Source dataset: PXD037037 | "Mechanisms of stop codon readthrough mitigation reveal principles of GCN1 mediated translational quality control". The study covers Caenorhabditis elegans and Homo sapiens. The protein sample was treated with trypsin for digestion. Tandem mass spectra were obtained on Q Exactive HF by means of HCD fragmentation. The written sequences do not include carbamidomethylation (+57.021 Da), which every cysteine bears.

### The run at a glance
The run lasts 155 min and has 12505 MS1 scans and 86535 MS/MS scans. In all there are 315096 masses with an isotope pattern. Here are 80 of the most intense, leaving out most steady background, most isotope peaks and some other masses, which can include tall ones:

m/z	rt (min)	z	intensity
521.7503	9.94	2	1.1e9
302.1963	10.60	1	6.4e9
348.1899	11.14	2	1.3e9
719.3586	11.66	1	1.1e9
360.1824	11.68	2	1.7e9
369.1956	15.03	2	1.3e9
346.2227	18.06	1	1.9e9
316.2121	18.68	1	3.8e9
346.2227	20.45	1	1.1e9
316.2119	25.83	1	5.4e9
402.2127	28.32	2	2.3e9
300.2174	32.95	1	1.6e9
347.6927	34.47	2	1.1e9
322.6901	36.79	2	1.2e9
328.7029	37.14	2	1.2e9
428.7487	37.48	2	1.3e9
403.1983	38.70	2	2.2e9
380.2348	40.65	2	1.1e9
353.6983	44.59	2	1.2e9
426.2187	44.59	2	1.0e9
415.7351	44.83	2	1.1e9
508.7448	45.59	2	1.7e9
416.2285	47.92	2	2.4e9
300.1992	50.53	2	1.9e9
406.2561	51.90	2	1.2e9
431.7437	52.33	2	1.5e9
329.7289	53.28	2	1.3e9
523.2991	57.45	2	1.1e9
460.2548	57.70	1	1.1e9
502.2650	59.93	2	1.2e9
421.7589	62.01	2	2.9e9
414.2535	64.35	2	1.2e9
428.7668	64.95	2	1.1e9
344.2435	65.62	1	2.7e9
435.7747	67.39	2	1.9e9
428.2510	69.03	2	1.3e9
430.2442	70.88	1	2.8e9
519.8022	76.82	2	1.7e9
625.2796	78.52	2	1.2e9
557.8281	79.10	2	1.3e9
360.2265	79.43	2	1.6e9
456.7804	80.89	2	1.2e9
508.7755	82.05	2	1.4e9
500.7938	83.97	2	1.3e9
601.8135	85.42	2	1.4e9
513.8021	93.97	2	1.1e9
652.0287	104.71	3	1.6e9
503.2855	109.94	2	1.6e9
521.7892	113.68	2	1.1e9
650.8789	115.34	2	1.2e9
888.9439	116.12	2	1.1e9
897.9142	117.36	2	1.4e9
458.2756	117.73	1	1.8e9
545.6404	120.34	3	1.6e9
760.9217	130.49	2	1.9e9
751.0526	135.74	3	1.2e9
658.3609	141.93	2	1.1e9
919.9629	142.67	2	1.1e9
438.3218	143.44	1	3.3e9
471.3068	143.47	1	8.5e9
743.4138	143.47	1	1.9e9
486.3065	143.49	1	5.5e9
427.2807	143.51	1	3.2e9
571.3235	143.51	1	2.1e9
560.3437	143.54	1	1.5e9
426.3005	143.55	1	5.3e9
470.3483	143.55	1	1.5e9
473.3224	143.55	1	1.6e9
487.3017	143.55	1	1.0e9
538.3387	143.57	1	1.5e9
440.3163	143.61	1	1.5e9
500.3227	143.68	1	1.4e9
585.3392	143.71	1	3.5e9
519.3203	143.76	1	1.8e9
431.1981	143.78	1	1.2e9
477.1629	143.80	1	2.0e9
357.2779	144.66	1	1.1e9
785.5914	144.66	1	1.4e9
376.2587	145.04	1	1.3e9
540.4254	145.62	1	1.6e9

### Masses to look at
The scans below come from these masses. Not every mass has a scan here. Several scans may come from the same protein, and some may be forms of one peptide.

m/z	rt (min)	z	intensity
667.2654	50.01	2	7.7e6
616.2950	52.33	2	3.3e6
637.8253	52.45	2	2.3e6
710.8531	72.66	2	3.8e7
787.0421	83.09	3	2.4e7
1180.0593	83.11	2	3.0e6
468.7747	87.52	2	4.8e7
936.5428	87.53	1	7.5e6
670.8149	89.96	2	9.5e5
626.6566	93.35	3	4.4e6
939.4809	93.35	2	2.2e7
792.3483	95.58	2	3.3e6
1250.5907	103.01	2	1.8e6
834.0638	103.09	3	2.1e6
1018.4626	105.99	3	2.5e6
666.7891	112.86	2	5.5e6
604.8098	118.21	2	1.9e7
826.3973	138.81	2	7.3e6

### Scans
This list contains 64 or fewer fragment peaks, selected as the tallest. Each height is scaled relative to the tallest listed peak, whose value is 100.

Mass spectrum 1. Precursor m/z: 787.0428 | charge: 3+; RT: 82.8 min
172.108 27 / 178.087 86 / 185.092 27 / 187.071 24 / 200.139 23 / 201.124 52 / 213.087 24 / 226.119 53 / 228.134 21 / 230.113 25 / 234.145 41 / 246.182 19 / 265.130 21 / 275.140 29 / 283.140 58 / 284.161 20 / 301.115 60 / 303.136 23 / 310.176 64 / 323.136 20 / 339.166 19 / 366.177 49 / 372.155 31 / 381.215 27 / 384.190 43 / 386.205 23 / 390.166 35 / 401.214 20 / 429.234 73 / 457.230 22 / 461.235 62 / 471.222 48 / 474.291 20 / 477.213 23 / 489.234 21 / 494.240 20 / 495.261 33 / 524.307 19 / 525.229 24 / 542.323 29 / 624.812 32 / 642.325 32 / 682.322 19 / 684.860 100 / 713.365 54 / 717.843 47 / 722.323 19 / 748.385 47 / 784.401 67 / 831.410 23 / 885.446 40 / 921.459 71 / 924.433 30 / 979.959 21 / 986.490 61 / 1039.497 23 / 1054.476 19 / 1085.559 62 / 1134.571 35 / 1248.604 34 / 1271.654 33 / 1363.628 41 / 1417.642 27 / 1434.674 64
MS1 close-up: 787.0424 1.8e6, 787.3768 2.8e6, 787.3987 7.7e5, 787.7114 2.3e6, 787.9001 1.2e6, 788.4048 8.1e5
First choice: GPQTQGENIADNGGVHAAFNAYK
ID confidence: confident, 99%
Peaks accounted for: y_2 = 310.176; y_3 = 381.215; y_4 = 495.261; y_5 = 642.325; y_6 = 713.365; y_7 = 784.401; y_8 = 921.459; y_8(2+) = 461.235; y_11 = 1134.571; y_12 = 1248.604; y_12(2+) = 624.812; y_13 = 1363.628; y_13(2+) = 682.322; y_14 = 1434.674; y_14(2+) = 717.843; y_16(2+) = 831.410; y_18(2+) = 924.433; b_3 = 283.140; b_4 = 384.190; y_14-NH3 = 1417.642; y_19-NH3(2+) = 979.959; b_3-H2O = 265.130; b_4-H2O = 366.177; b_5-H2O = 494.240; internal-GE = 187.071; internal-NI-CO = 200.139; internal-PQ = 226.119; internal-NI = 228.134; internal-QT = 230.113; internal-GEN = 301.115

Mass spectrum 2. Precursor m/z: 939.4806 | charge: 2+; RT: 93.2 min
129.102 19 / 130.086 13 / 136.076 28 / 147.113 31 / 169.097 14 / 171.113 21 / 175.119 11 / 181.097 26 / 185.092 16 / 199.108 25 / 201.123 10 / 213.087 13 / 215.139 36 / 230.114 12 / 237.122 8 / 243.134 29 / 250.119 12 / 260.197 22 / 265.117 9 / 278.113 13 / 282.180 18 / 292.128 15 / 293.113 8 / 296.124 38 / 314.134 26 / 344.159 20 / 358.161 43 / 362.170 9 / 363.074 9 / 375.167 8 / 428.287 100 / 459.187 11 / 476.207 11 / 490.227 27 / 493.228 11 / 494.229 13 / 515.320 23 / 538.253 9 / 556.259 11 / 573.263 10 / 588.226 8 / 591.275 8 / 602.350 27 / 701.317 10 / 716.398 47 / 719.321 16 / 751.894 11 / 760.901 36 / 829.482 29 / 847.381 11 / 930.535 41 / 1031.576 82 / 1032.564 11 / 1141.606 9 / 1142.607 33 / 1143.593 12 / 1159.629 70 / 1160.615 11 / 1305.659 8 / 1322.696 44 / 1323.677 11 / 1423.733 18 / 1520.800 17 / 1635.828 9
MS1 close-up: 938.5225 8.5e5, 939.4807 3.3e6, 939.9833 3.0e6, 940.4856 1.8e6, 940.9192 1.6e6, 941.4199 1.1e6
First choice: LEDPTYQTTINSSPALK
ID confidence: confident, 99%
Peaks accounted for: y_1 = 147.113; y_2 = 260.197; y_4 = 428.287; y_5 = 515.320; y_6 = 602.350; y_7 = 716.398; y_8 = 829.482; y_9 = 930.535; y_10 = 1031.576; y_11 = 1159.629; y_12 = 1322.696; y_13 = 1423.733; y_14 = 1520.800; y_14(2+) = 760.901; y_15 = 1635.828; b_2 = 243.134; b_3 = 358.161; b_5 = 556.259; b_6 = 719.321; b_7 = 847.381; y_1-H2O = 129.102; y_1-NH3 = 130.086; y_11-H2O = 1141.606; y_11-NH3 = 1142.607; y_12-NH3 = 1305.659; y_14-H2O(2+) = 751.894; b_5-H2O = 538.253; b_6-H2O = 701.317; a_2 = 215.139; internal-PA = 169.097; internal-PT-CO = 171.113; internal-PT-H2O = 181.097; internal-SP = 185.092; internal-PT = 199.108; internal-DP = 213.087; internal-QT = 230.114; internal-TY-CO = 237.122; internal-TY = 265.117; internal-PAL = 282.180; internal-YQ = 292.128; internal-DPT-H2O = 296.124; internal-DPT = 314.134; internal-PTY-H2O = 344.159; internal-PTY = 362.170; internal-PTYQ = 490.227; internal-TYQT = 494.229; internal-PTYQT = 591.275; Imm-Y = 136.076

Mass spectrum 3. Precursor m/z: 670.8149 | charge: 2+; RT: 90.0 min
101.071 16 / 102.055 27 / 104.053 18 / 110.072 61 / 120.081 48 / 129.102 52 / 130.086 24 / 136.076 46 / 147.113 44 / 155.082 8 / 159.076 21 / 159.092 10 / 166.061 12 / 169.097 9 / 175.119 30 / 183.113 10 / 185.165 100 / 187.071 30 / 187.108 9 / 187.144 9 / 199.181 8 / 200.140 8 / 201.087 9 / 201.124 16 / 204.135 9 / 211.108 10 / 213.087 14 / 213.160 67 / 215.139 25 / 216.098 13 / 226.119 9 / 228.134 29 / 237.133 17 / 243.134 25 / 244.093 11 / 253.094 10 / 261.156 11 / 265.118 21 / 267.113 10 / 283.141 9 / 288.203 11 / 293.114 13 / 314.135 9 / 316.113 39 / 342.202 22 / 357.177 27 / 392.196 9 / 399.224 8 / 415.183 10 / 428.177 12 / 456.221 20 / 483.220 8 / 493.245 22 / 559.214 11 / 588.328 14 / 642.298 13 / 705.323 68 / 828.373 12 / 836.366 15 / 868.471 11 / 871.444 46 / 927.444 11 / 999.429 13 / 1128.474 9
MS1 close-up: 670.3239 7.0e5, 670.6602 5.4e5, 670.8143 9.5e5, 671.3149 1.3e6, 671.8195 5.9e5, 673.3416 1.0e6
First choice: VLEYMPDTNMK
ID confidence: confident, 99%
Peaks accounted for: y_1 = 147.113; y_3 = 392.196; y_4 = 493.245; y_6 = 705.323; y_7 = 836.366; y_8 = 999.429; y_9 = 1128.474; b_2 = 213.160; b_3 = 342.202; y_1-H2O = 129.102; y_1-NH3 = 130.086; a_2 = 185.165; internal-PDT = 314.135; internal-PDTN = 428.177; internal-PDTNM = 559.214; Imm-E = 102.055; Imm-M = 104.053; Imm-Y = 136.076

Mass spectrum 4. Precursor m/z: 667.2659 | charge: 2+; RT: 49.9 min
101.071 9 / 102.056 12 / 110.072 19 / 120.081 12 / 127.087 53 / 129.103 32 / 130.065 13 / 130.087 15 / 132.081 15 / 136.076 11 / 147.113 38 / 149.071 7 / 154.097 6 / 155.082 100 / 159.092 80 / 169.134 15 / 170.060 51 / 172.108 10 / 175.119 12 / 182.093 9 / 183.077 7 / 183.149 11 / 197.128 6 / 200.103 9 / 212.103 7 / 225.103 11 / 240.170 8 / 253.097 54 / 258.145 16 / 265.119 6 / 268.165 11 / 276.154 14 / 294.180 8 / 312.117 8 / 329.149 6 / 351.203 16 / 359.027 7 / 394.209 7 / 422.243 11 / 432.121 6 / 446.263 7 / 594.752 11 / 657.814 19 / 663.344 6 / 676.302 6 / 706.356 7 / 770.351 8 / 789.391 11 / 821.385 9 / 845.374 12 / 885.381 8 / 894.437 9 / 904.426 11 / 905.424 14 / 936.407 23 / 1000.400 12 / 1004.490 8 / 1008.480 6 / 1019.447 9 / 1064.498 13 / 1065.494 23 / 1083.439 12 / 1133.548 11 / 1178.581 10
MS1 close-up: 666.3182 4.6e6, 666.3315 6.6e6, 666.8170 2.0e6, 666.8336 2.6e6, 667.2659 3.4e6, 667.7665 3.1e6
First choice: WM(+15.99)DDNSM(+15.99)AGFK
ID confidence: confident, 99%
Peaks accounted for: y_1 = 147.113; y_2 = 294.180; y_3 = 351.203; y_4 = 422.243; y_7 = 770.351; y_8 = 885.381; y_9 = 1000.400; y_1-H2O = 129.103; y_1-NH3 = 130.087; y_7-CH4SO = 706.356; y_8-CH4SO = 821.385; y_9-CH4SO = 936.407; y_10-CH4SO = 1083.439; Imm-F = 120.081; Imm-W = 159.092

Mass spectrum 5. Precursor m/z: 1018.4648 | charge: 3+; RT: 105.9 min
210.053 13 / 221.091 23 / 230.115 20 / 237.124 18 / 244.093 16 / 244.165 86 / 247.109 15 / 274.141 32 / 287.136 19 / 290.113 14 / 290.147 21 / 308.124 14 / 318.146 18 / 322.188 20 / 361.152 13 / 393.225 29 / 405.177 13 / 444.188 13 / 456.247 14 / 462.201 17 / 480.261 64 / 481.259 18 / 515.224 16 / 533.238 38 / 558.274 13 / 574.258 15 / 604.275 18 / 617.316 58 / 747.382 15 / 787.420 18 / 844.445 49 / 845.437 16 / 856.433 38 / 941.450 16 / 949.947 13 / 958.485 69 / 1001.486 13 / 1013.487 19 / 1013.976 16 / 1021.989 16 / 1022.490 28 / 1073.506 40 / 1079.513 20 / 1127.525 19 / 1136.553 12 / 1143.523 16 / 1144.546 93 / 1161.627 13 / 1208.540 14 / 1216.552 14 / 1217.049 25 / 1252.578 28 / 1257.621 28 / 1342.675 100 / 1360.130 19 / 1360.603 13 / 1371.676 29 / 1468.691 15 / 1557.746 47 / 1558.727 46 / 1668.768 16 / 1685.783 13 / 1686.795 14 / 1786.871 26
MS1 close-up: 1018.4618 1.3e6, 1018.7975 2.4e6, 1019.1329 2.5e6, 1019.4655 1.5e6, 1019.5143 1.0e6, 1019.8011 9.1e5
First choice: ATYGSAACIDGAQTQGENIADNGGIHSAFR selected as M+1
ID confidence: tentative, 40%
Other contenders: ATYGSAACIDGAQ(+0.98)TQGENIADNGGIHSAFR, doubtful, 20%; ATYGSAACIDGAQTQ(+0.98)GENIADNGGIHSAFR, doubtful, 15%
Peaks accounted for under the best match: y_2 = 322.188; y_3 = 393.225; y_4 = 480.261; y_5 = 617.316; y_7 = 787.420; y_8 = 844.445; y_9 = 958.485; y_10 = 1073.506; y_11 = 1144.546; y_12 = 1257.621; y_13 = 1371.676; y_15 = 1557.746; y_16 = 1685.783; y_17 = 1786.871; y_20(2+) = 1021.989; y_21(2+) = 1079.513; y_9-NH3 = 941.450; y_11-NH3 = 1127.525; y_16-NH3 = 1668.768; y_20-NH3(2+) = 1013.487; b_3-H2O = 318.146; b_5-H2O = 462.201; b_6-H2O = 533.238; b_7-H2O = 604.275; internal-YG = 221.091; internal-QT = 230.115; internal-EN = 244.093; internal-TQG = 287.136; internal-YGS-H2O = 290.113; internal-YGS = 308.124; y_20(2+)+i = 1022.490; y_16+i = 1686.795

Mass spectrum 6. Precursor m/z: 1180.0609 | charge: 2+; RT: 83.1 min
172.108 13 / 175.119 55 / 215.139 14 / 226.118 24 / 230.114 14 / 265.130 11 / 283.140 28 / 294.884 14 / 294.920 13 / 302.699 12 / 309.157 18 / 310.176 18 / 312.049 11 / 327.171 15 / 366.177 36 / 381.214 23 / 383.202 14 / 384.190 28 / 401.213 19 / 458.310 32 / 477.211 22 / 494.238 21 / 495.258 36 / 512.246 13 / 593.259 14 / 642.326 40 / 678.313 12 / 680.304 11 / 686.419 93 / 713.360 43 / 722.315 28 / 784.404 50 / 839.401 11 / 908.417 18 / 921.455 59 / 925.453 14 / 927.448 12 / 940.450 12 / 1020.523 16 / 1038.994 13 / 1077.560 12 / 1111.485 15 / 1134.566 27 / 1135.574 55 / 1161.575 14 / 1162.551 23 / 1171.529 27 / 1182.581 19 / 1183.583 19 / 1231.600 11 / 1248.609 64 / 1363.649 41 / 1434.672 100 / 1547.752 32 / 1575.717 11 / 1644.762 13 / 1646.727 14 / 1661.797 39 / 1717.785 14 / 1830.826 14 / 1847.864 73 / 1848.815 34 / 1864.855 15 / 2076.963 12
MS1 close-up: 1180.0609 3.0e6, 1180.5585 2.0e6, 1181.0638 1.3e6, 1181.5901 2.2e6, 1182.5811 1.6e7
Same neutral mass as scan 1, at another charge and at about the same time. The peaks in common include that scan's y_5, y_6, y_7, y_8, y_11, y_12, y_13 and y_14.
First choice: GPQTQGENIADNGGVHAAFNAYK
ID confidence: confident, 99%
Peaks accounted for: y_2 = 310.176; y_3 = 381.214; y_4 = 495.258; y_5 = 642.326; y_6 = 713.360; y_7 = 784.404; y_8 = 921.455; y_9 = 1020.523; y_10 = 1077.560; y_11 = 1134.566; y_12 = 1248.609; y_13 = 1363.649; y_14 = 1434.672; y_15 = 1547.752; y_16 = 1661.797; y_18 = 1847.864; y_20 = 2076.963; y_20(2+) = 1038.994; b_3 = 283.140; b_4 = 384.190; b_5 = 512.246; b_9 = 925.453; b_11 = 1111.485; b_16 = 1575.717; b_17 = 1646.727; b_18 = 1717.785; b_19 = 1864.855; y_12-NH3 = 1231.600; y_16-NH3 = 1644.762; y_18-NH3 = 1830.826; b_3-H2O = 265.130; b_4-H2O = 366.177; b_5-H2O = 494.238; b_7-H2O = 680.304; b_9-NH3 = 908.417; precursor-NH3(2+) = 1171.529; internal-PQ = 226.118; internal-QT = 230.114

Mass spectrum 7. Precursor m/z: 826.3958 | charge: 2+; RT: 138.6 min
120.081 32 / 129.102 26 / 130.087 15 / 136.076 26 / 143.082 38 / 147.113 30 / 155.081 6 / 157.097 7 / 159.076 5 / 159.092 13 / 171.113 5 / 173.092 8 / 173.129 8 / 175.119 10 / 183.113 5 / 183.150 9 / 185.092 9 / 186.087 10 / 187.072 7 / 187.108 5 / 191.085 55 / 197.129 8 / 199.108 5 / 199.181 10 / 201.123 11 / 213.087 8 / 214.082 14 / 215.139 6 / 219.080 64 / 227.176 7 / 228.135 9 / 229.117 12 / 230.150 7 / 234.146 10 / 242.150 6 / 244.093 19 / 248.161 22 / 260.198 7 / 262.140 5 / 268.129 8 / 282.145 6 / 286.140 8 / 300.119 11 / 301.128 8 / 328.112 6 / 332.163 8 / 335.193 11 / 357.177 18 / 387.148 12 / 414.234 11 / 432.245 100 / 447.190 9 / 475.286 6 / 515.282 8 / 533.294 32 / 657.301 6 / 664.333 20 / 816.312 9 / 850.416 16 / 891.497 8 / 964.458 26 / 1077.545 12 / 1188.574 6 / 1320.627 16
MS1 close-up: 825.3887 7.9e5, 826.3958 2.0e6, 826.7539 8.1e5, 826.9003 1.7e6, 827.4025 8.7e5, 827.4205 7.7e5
First choice: SMIDQLNWMTPSTK
ID confidence: confident, 99%
Peaks accounted for: y_1 = 147.113; y_2 = 248.161; y_3 = 335.193; y_4 = 432.245; y_5 = 533.294; y_6 = 664.333; y_7 = 850.416; y_8 = 964.458; y_9 = 1077.545; y_11 = 1320.627; b_2 = 219.080; b_3 = 332.163; b_4 = 447.190; y_1-H2O = 129.102; y_1-NH3 = 130.087; y_2-H2O = 230.150; y_4-H2O = 414.234; y_5-H2O = 515.282; y_10-NH3 = 1188.574; a_2 = 191.085; internal-PS-CO = 157.097; internal-TP-CO = 171.113; internal-PS = 185.092; internal-TP = 199.108; internal-ID-CO = 201.123; internal-LN = 228.135; internal-ID = 229.117; internal-QL = 242.150; internal-DQ = 244.093; internal-TPS-H2O = 268.129; internal-TPS = 286.140; internal-NW = 301.128; internal-IDQ = 357.177; Imm-W = 159.092

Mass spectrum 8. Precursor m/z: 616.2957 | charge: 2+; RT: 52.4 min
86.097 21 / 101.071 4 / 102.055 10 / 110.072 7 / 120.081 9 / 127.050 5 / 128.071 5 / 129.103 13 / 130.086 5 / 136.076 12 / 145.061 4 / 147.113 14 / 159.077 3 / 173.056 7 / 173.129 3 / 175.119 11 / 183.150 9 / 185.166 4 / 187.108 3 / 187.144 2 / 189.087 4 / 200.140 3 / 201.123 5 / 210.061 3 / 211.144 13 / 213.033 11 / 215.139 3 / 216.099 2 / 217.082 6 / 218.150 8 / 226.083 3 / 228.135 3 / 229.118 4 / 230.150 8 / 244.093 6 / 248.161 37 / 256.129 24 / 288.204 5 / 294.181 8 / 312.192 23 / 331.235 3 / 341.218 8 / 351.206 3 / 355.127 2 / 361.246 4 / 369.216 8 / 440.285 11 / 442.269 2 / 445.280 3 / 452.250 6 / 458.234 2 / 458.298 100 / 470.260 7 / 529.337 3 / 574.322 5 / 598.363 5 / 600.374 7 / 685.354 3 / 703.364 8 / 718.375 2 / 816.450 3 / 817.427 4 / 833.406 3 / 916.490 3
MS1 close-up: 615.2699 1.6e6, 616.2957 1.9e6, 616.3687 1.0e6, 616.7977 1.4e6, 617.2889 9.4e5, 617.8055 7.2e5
First choice: GDENLEENIAK
ID confidence: confident, 99%
Peaks accounted for: y_1 = 147.113; y_2 = 218.150; y_3 = 331.235; y_4 = 445.280; y_5 = 574.322; y_6 = 703.364; y_7 = 816.450; b_2 = 173.056; y_1-H2O = 129.103; y_1-NH3 = 130.086; y_2-H2O = 200.140; y_2-NH3 = 201.123; y_6-H2O = 685.354; a_2 = 145.061; Imm-L/I = 86.097; Imm-E = 102.055

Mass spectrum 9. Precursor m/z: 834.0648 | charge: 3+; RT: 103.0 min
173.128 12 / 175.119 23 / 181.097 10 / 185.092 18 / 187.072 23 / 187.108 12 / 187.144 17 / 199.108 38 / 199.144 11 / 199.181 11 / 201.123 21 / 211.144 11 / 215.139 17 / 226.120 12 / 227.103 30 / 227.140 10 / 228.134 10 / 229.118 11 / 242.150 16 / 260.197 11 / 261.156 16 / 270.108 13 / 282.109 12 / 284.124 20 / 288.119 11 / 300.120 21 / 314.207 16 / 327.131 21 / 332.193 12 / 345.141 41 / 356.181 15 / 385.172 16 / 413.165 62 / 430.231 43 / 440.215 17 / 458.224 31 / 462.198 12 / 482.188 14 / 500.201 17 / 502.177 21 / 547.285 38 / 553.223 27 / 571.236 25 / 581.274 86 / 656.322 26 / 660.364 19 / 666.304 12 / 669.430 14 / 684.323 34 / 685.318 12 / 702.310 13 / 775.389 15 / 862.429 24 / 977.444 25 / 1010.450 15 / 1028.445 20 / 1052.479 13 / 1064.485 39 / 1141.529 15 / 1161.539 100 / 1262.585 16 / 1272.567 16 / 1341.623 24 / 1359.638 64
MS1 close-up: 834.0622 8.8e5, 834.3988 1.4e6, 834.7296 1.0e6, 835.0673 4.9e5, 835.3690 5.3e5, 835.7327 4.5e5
First choice: SAEGLPEGESALPTPSDSDISQANK
ID confidence: confident, 99%
Peaks accounted for: y_2 = 261.156; y_3 = 332.193; y_5 = 547.285; y_6 = 660.364; y_7 = 775.389; y_8 = 862.429; y_9 = 977.444; y_10 = 1064.485; y_11 = 1161.539; y_11(2+) = 581.274; y_12 = 1262.585; y_13 = 1359.638; b_3 = 288.119; b_4 = 345.141; b_5 = 458.224; b_7 = 684.323; b_11 = 1028.445; b_12 = 1141.529; y_13-H2O = 1341.623; b_3-H2O = 270.108; b_4-H2O = 327.131; b_5-H2O = 440.215; b_7-H2O = 666.304; b_11-H2O = 1010.450; a_5 = 430.231; a_7 = 656.322; internal-IS-CO = 173.128; internal-PT-H2O = 181.097; internal-PS = 185.092; internal-EG = 187.072; internal-PT = 199.108; internal-IS = 201.123; internal-LP = 211.144; internal-PE = 227.103; internal-DI = 229.118; internal-PSD-H2O = 282.109; internal-PEG = 284.124; internal-PSD = 300.120; internal-PEGE = 413.165; internal-PEGES = 500.201; internal-PSDSD = 502.177; internal-PEGESA = 571.236

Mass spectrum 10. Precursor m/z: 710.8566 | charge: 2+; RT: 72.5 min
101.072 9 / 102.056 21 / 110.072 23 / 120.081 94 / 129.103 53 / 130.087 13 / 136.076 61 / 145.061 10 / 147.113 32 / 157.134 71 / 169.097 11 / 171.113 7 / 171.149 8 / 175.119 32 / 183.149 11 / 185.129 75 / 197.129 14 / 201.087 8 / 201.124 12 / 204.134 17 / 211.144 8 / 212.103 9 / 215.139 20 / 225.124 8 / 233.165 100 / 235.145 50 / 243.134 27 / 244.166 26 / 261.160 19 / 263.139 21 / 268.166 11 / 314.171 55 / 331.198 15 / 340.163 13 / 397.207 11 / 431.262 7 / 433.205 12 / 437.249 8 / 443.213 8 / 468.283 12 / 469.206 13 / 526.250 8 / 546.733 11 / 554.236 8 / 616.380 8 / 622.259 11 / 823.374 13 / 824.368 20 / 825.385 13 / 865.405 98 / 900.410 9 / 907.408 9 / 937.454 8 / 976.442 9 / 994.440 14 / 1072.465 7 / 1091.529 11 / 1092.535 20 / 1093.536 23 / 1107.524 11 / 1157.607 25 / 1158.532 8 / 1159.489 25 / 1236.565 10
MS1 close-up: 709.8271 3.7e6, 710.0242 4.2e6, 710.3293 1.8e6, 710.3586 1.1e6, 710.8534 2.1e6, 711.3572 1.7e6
First choice: ALELEPNQESYK
ID confidence: confident, 99%
Peaks accounted for: y_1 = 147.113; y_3 = 397.207; y_4 = 526.250; y_7 = 865.405; y_7(2+) = 433.205; y_8 = 994.440; y_9 = 1107.524; y_10 = 1236.565; b_2 = 185.129; b_3 = 314.171; y_1-H2O = 129.103; y_1-NH3 = 130.087; y_8-H2O = 976.442; a_2 = 157.134; internal-PNQ = 340.163; internal-EPNQ = 469.206; Imm-Q = 101.072; Imm-E = 102.056; Imm-Y = 136.076

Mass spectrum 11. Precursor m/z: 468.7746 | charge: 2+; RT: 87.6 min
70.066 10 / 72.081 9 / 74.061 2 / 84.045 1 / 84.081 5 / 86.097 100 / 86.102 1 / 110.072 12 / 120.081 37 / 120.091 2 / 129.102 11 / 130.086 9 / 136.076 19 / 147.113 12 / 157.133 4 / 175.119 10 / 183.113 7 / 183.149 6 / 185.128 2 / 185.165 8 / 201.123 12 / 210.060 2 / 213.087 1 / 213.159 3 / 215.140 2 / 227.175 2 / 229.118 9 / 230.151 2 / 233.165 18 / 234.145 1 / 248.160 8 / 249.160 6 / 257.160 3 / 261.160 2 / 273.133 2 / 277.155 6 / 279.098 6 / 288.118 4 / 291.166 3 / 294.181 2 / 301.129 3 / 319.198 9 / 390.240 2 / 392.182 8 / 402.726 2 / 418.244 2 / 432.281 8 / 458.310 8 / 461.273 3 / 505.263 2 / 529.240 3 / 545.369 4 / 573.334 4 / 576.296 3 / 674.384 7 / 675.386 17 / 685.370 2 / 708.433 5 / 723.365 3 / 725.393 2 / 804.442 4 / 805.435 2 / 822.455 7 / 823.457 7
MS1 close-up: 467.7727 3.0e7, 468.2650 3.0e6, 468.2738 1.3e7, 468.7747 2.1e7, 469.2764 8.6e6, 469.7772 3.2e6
First choice: LDYLLATK
ID confidence: confident, 98%
Peaks accounted for: y_1 = 147.113; y_2 = 248.160; y_3 = 319.198; y_4 = 432.281; y_5 = 545.369; y_6 = 708.433; y_7 = 823.457; b_2 = 229.118; b_3 = 392.182; b_4 = 505.263; y_1-H2O = 129.102; y_1-NH3 = 130.086; y_2-H2O = 230.151; a_2 = 201.123; internal-LA-CO = 157.133; internal-LA = 185.128; internal-LL = 227.175; internal-YL-CO = 249.160; internal-YL = 277.155; internal-DY = 279.098; internal-YLL = 390.240; internal-YLLA = 461.273; Imm-T = 74.061; Imm-K-NH3 = 84.081; Imm-L/I = 86.097; Imm-Y = 136.076

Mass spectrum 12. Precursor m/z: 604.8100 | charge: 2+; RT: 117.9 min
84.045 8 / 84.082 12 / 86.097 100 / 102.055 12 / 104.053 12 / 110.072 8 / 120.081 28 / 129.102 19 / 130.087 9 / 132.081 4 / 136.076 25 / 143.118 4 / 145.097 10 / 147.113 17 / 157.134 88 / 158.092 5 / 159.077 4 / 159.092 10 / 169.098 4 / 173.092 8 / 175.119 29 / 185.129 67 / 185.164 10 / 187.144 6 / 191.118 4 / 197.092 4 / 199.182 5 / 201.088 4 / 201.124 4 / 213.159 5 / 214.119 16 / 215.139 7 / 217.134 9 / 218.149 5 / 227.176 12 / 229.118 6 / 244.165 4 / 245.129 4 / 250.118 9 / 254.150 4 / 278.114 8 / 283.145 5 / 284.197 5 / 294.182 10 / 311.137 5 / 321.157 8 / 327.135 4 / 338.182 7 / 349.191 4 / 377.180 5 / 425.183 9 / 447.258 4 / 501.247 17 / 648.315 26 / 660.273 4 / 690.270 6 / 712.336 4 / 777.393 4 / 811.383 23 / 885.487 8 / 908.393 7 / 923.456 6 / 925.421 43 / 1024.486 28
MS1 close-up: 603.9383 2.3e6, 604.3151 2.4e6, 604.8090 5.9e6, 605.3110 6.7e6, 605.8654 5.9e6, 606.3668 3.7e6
First choice: ALVNYFYYR
ID confidence: confident, 99%
Peaks accounted for: y_1 = 175.119; y_2 = 338.182; y_3 = 501.247; y_4 = 648.315; y_5 = 811.383; y_6 = 925.421; y_7 = 1024.486; b_2 = 185.129; b_3 = 284.197; y_1-NH3 = 158.092; y_2-NH3 = 321.157; y_6-NH3 = 908.393; a_2 = 157.134; internal-LV-CO = 185.164; internal-LV = 213.159; internal-VN = 214.119; internal-NY-CO = 250.118; internal-NY = 278.114; internal-YF-CO = 283.145; internal-YF = 311.137; internal-YY = 327.135; internal-VNY = 377.180; internal-NYF = 425.183; Imm-L/I = 86.097; Imm-F = 120.081; Imm-Y = 136.076

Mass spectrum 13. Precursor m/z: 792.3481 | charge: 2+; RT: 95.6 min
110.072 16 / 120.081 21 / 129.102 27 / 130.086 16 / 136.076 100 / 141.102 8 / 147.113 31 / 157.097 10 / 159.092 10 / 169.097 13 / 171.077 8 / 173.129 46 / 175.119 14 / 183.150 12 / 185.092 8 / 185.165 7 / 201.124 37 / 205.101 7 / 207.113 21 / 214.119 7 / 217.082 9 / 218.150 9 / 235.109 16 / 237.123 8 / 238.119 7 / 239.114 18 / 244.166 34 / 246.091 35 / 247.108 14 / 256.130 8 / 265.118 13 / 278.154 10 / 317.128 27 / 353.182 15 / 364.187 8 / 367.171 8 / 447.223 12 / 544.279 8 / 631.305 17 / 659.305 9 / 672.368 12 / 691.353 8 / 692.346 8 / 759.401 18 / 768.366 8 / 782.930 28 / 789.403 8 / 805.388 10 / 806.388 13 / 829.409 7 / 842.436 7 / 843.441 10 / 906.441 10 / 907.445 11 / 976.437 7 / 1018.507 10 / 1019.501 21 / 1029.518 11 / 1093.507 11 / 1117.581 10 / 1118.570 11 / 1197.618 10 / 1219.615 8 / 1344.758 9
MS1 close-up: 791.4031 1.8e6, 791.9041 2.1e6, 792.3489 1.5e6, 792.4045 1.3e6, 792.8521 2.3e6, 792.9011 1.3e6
First choice: MNAYQM(+15.99)AVDYYAK
ID confidence: confident, 99%
Peaks accounted for: y_1 = 147.113; y_2 = 218.150; y_4 = 544.279; y_5 = 659.305; y_7 = 829.409; y_8 = 976.437; b_2 = 246.091; b_3 = 317.128; y_1-H2O = 129.102; y_1-NH3 = 130.086; y_2-NH3 = 201.124; y_3-NH3 = 364.187; Imm-Y = 136.076

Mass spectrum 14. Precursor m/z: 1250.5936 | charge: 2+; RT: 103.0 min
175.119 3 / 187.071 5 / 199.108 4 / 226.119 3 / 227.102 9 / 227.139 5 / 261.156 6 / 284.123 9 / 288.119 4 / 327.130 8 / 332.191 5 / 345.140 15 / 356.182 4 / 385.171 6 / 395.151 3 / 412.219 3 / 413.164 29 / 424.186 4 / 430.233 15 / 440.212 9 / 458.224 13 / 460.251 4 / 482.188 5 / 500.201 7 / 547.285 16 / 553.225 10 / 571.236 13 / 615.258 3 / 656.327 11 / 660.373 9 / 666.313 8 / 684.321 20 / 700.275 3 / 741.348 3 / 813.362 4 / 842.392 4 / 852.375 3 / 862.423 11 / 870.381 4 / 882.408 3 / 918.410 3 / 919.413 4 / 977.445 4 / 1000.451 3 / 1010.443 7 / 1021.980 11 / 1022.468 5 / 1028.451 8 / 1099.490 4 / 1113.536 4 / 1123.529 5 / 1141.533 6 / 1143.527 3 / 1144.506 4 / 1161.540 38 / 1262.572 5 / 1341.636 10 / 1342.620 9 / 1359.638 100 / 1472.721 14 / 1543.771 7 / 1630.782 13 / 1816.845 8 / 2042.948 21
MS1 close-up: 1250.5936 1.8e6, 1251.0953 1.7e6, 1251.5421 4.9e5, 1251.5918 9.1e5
Same neutral mass as scan 9, at another charge and at about the same time. Recurring here: scan 9's y_3, y_5, y_6, y_8, y_9, y_11, y_12 and y_13.
First choice: SAEGLPEGESALPTPSDSDISQANK
ID confidence: confident, 99%
Peaks accounted for: y_2 = 261.156; y_3 = 332.191; y_4 = 460.251; y_5 = 547.285; y_6 = 660.373; y_8 = 862.423; y_9 = 977.445; y_11 = 1161.540; y_12 = 1262.572; y_13 = 1359.638; y_14 = 1472.721; y_15 = 1543.771; y_16 = 1630.782; y_18 = 1816.845; y_20 = 2042.948; y_20(2+) = 1021.980; b_3 = 288.119; b_4 = 345.140; b_5 = 458.224; b_7 = 684.321; b_8 = 741.348; b_9 = 870.381; b_11 = 1028.451; b_12 = 1141.533; y_11-H2O = 1143.527; y_11-NH3 = 1144.506; y_13-H2O = 1341.636; y_13-NH3 = 1342.620; b_4-H2O = 327.130; b_5-H2O = 440.212; b_7-H2O = 666.313; b_9-H2O = 852.375; b_11-H2O = 1010.443; b_12-H2O = 1123.529; a_7 = 656.327; a_9 = 842.392; a_11 = 1000.451; a_12 = 1113.536; internal-EG = 187.071; internal-PT = 199.108; internal-PE = 227.102; internal-PEG = 284.123; internal-PEGE = 413.164; internal-PEGES = 500.201; internal-PEGESA = 571.236; internal-PSDSDI = 615.258

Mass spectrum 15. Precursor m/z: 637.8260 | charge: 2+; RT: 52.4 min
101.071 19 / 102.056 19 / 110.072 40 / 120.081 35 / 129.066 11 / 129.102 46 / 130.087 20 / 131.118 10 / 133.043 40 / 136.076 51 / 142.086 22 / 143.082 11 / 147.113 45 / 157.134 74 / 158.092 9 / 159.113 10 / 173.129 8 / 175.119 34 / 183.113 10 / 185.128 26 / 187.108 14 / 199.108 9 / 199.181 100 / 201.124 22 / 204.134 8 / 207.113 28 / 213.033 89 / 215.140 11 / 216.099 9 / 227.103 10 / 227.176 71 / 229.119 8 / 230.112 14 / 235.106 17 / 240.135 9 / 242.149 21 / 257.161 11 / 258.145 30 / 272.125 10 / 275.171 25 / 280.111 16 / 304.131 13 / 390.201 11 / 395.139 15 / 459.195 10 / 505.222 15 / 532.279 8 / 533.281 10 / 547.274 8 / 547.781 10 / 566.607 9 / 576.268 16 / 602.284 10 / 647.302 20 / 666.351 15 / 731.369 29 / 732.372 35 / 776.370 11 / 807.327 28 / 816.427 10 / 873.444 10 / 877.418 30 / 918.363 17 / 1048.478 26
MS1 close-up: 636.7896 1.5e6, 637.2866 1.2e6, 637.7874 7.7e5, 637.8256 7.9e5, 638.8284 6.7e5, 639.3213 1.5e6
First choice: IIIQCAADDQK
ID confidence: confident, 99%
Peaks accounted for: y_1 = 147.113; y_2 = 275.171; y_3 = 390.201; y_4 = 505.222; y_5 = 576.268; y_6 = 647.302; y_7 = 807.327; y_9 = 1048.478; b_2 = 227.176; y_1-H2O = 129.102; y_1-NH3 = 130.087; y_2-H2O = 257.161; y_2-NH3 = 258.145; y_8-NH3 = 918.363; y_8-H2O(2+) = 459.195; a_2 = 199.181; Imm-Q = 101.071; Imm-C(cam) = 133.043

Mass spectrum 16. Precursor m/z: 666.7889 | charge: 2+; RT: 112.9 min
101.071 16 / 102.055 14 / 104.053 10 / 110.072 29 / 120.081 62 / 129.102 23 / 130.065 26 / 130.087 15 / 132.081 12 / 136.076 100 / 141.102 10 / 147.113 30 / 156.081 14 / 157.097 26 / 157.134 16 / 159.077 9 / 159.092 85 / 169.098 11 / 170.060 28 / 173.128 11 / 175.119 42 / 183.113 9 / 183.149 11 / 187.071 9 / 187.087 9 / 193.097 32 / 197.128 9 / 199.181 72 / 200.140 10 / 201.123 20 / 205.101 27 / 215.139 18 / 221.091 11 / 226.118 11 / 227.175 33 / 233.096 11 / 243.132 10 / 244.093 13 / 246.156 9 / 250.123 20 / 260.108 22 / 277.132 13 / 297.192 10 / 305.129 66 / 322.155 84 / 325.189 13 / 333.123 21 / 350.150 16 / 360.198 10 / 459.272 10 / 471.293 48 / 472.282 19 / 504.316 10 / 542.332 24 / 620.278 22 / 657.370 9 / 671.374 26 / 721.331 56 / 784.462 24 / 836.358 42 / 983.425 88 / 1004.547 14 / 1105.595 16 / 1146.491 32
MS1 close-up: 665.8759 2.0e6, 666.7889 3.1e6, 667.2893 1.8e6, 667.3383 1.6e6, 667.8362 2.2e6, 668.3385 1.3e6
First choice: WYFDTCVN(+0.98)AR
ID confidence: tentative, 40%
Peaks accounted for: y_1 = 175.119; y_2 = 246.156; y_5 = 620.278; y_6 = 721.331; y_7 = 836.358; y_8 = 983.425; y_9 = 1146.491; b_2 = 350.150; a_2 = 322.155; Imm-F = 120.081; Imm-Y = 136.076; Imm-W = 159.092

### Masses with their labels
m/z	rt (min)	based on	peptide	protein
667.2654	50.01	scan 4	WM(+15.99)DDNSM(+15.99)AGFK	nep-17
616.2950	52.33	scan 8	GDENLEENIAK	unc-23
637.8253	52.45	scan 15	IIIQCAADDQK	unc-23
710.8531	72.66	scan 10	ALELEPNQESYK	sgt-1
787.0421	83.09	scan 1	GPQTQGENIADNGGVHAAFNAYK	nep-17
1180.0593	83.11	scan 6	GPQTQGENIADNGGVHAAFNAYK	nep-17
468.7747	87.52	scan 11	LDYLLATK	nep-17
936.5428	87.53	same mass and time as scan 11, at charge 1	LDYLLATK	nep-17
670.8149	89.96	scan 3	VLEYMPDTNMK	ddx-23
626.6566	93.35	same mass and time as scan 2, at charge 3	LEDPTYQTTINSSPALK	nep-17
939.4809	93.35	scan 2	LEDPTYQTTINSSPALK	nep-17
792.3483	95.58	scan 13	MNAYQM(+15.99)AVDYYAK	nep-17
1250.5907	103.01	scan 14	SAEGLPEGESALPTPSDSDISQANK	sgt-1
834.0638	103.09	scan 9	SAEGLPEGESALPTPSDSDISQANK	sgt-1
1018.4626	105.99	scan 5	ATYGSAACIDGAQTQGENIADNGGIHSAFR selected as M+1 (only a guess)	nep-17, if the peptide is right
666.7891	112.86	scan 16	WYFDTCVN(+0.98)AR (only a guess)	nep-17, if the peptide is right
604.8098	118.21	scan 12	ALVNYFYYR	nep-17
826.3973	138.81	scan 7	SMIDQLNWMTPSTK	nep-17

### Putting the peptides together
- Scans 1, 2, 4, 6, 7, 11, 12 and 13: 7 peptides of Peptidase_M13_N domain-containing protein (nep-17, O45569). These scans cover residues 321-328, 417-425, 528-541, 866-878, 919-935, 1432-1442 and 1470-1492 of its 1589 residues. Scans 5 and 16 may belong here too.
- Scans 8 and 15: 2 peptides of BAG domain-containing protein (unc-23, O61980). These scans cover residues 228-238 and 419-429 of its 458 residues.
- Scans 9, 10 and 14: 2 peptides of SGTA homodimerisation domain-containing protein (sgt-1, Q21746). These scans cover residues 83-107 and 198-209 of its 337 residues.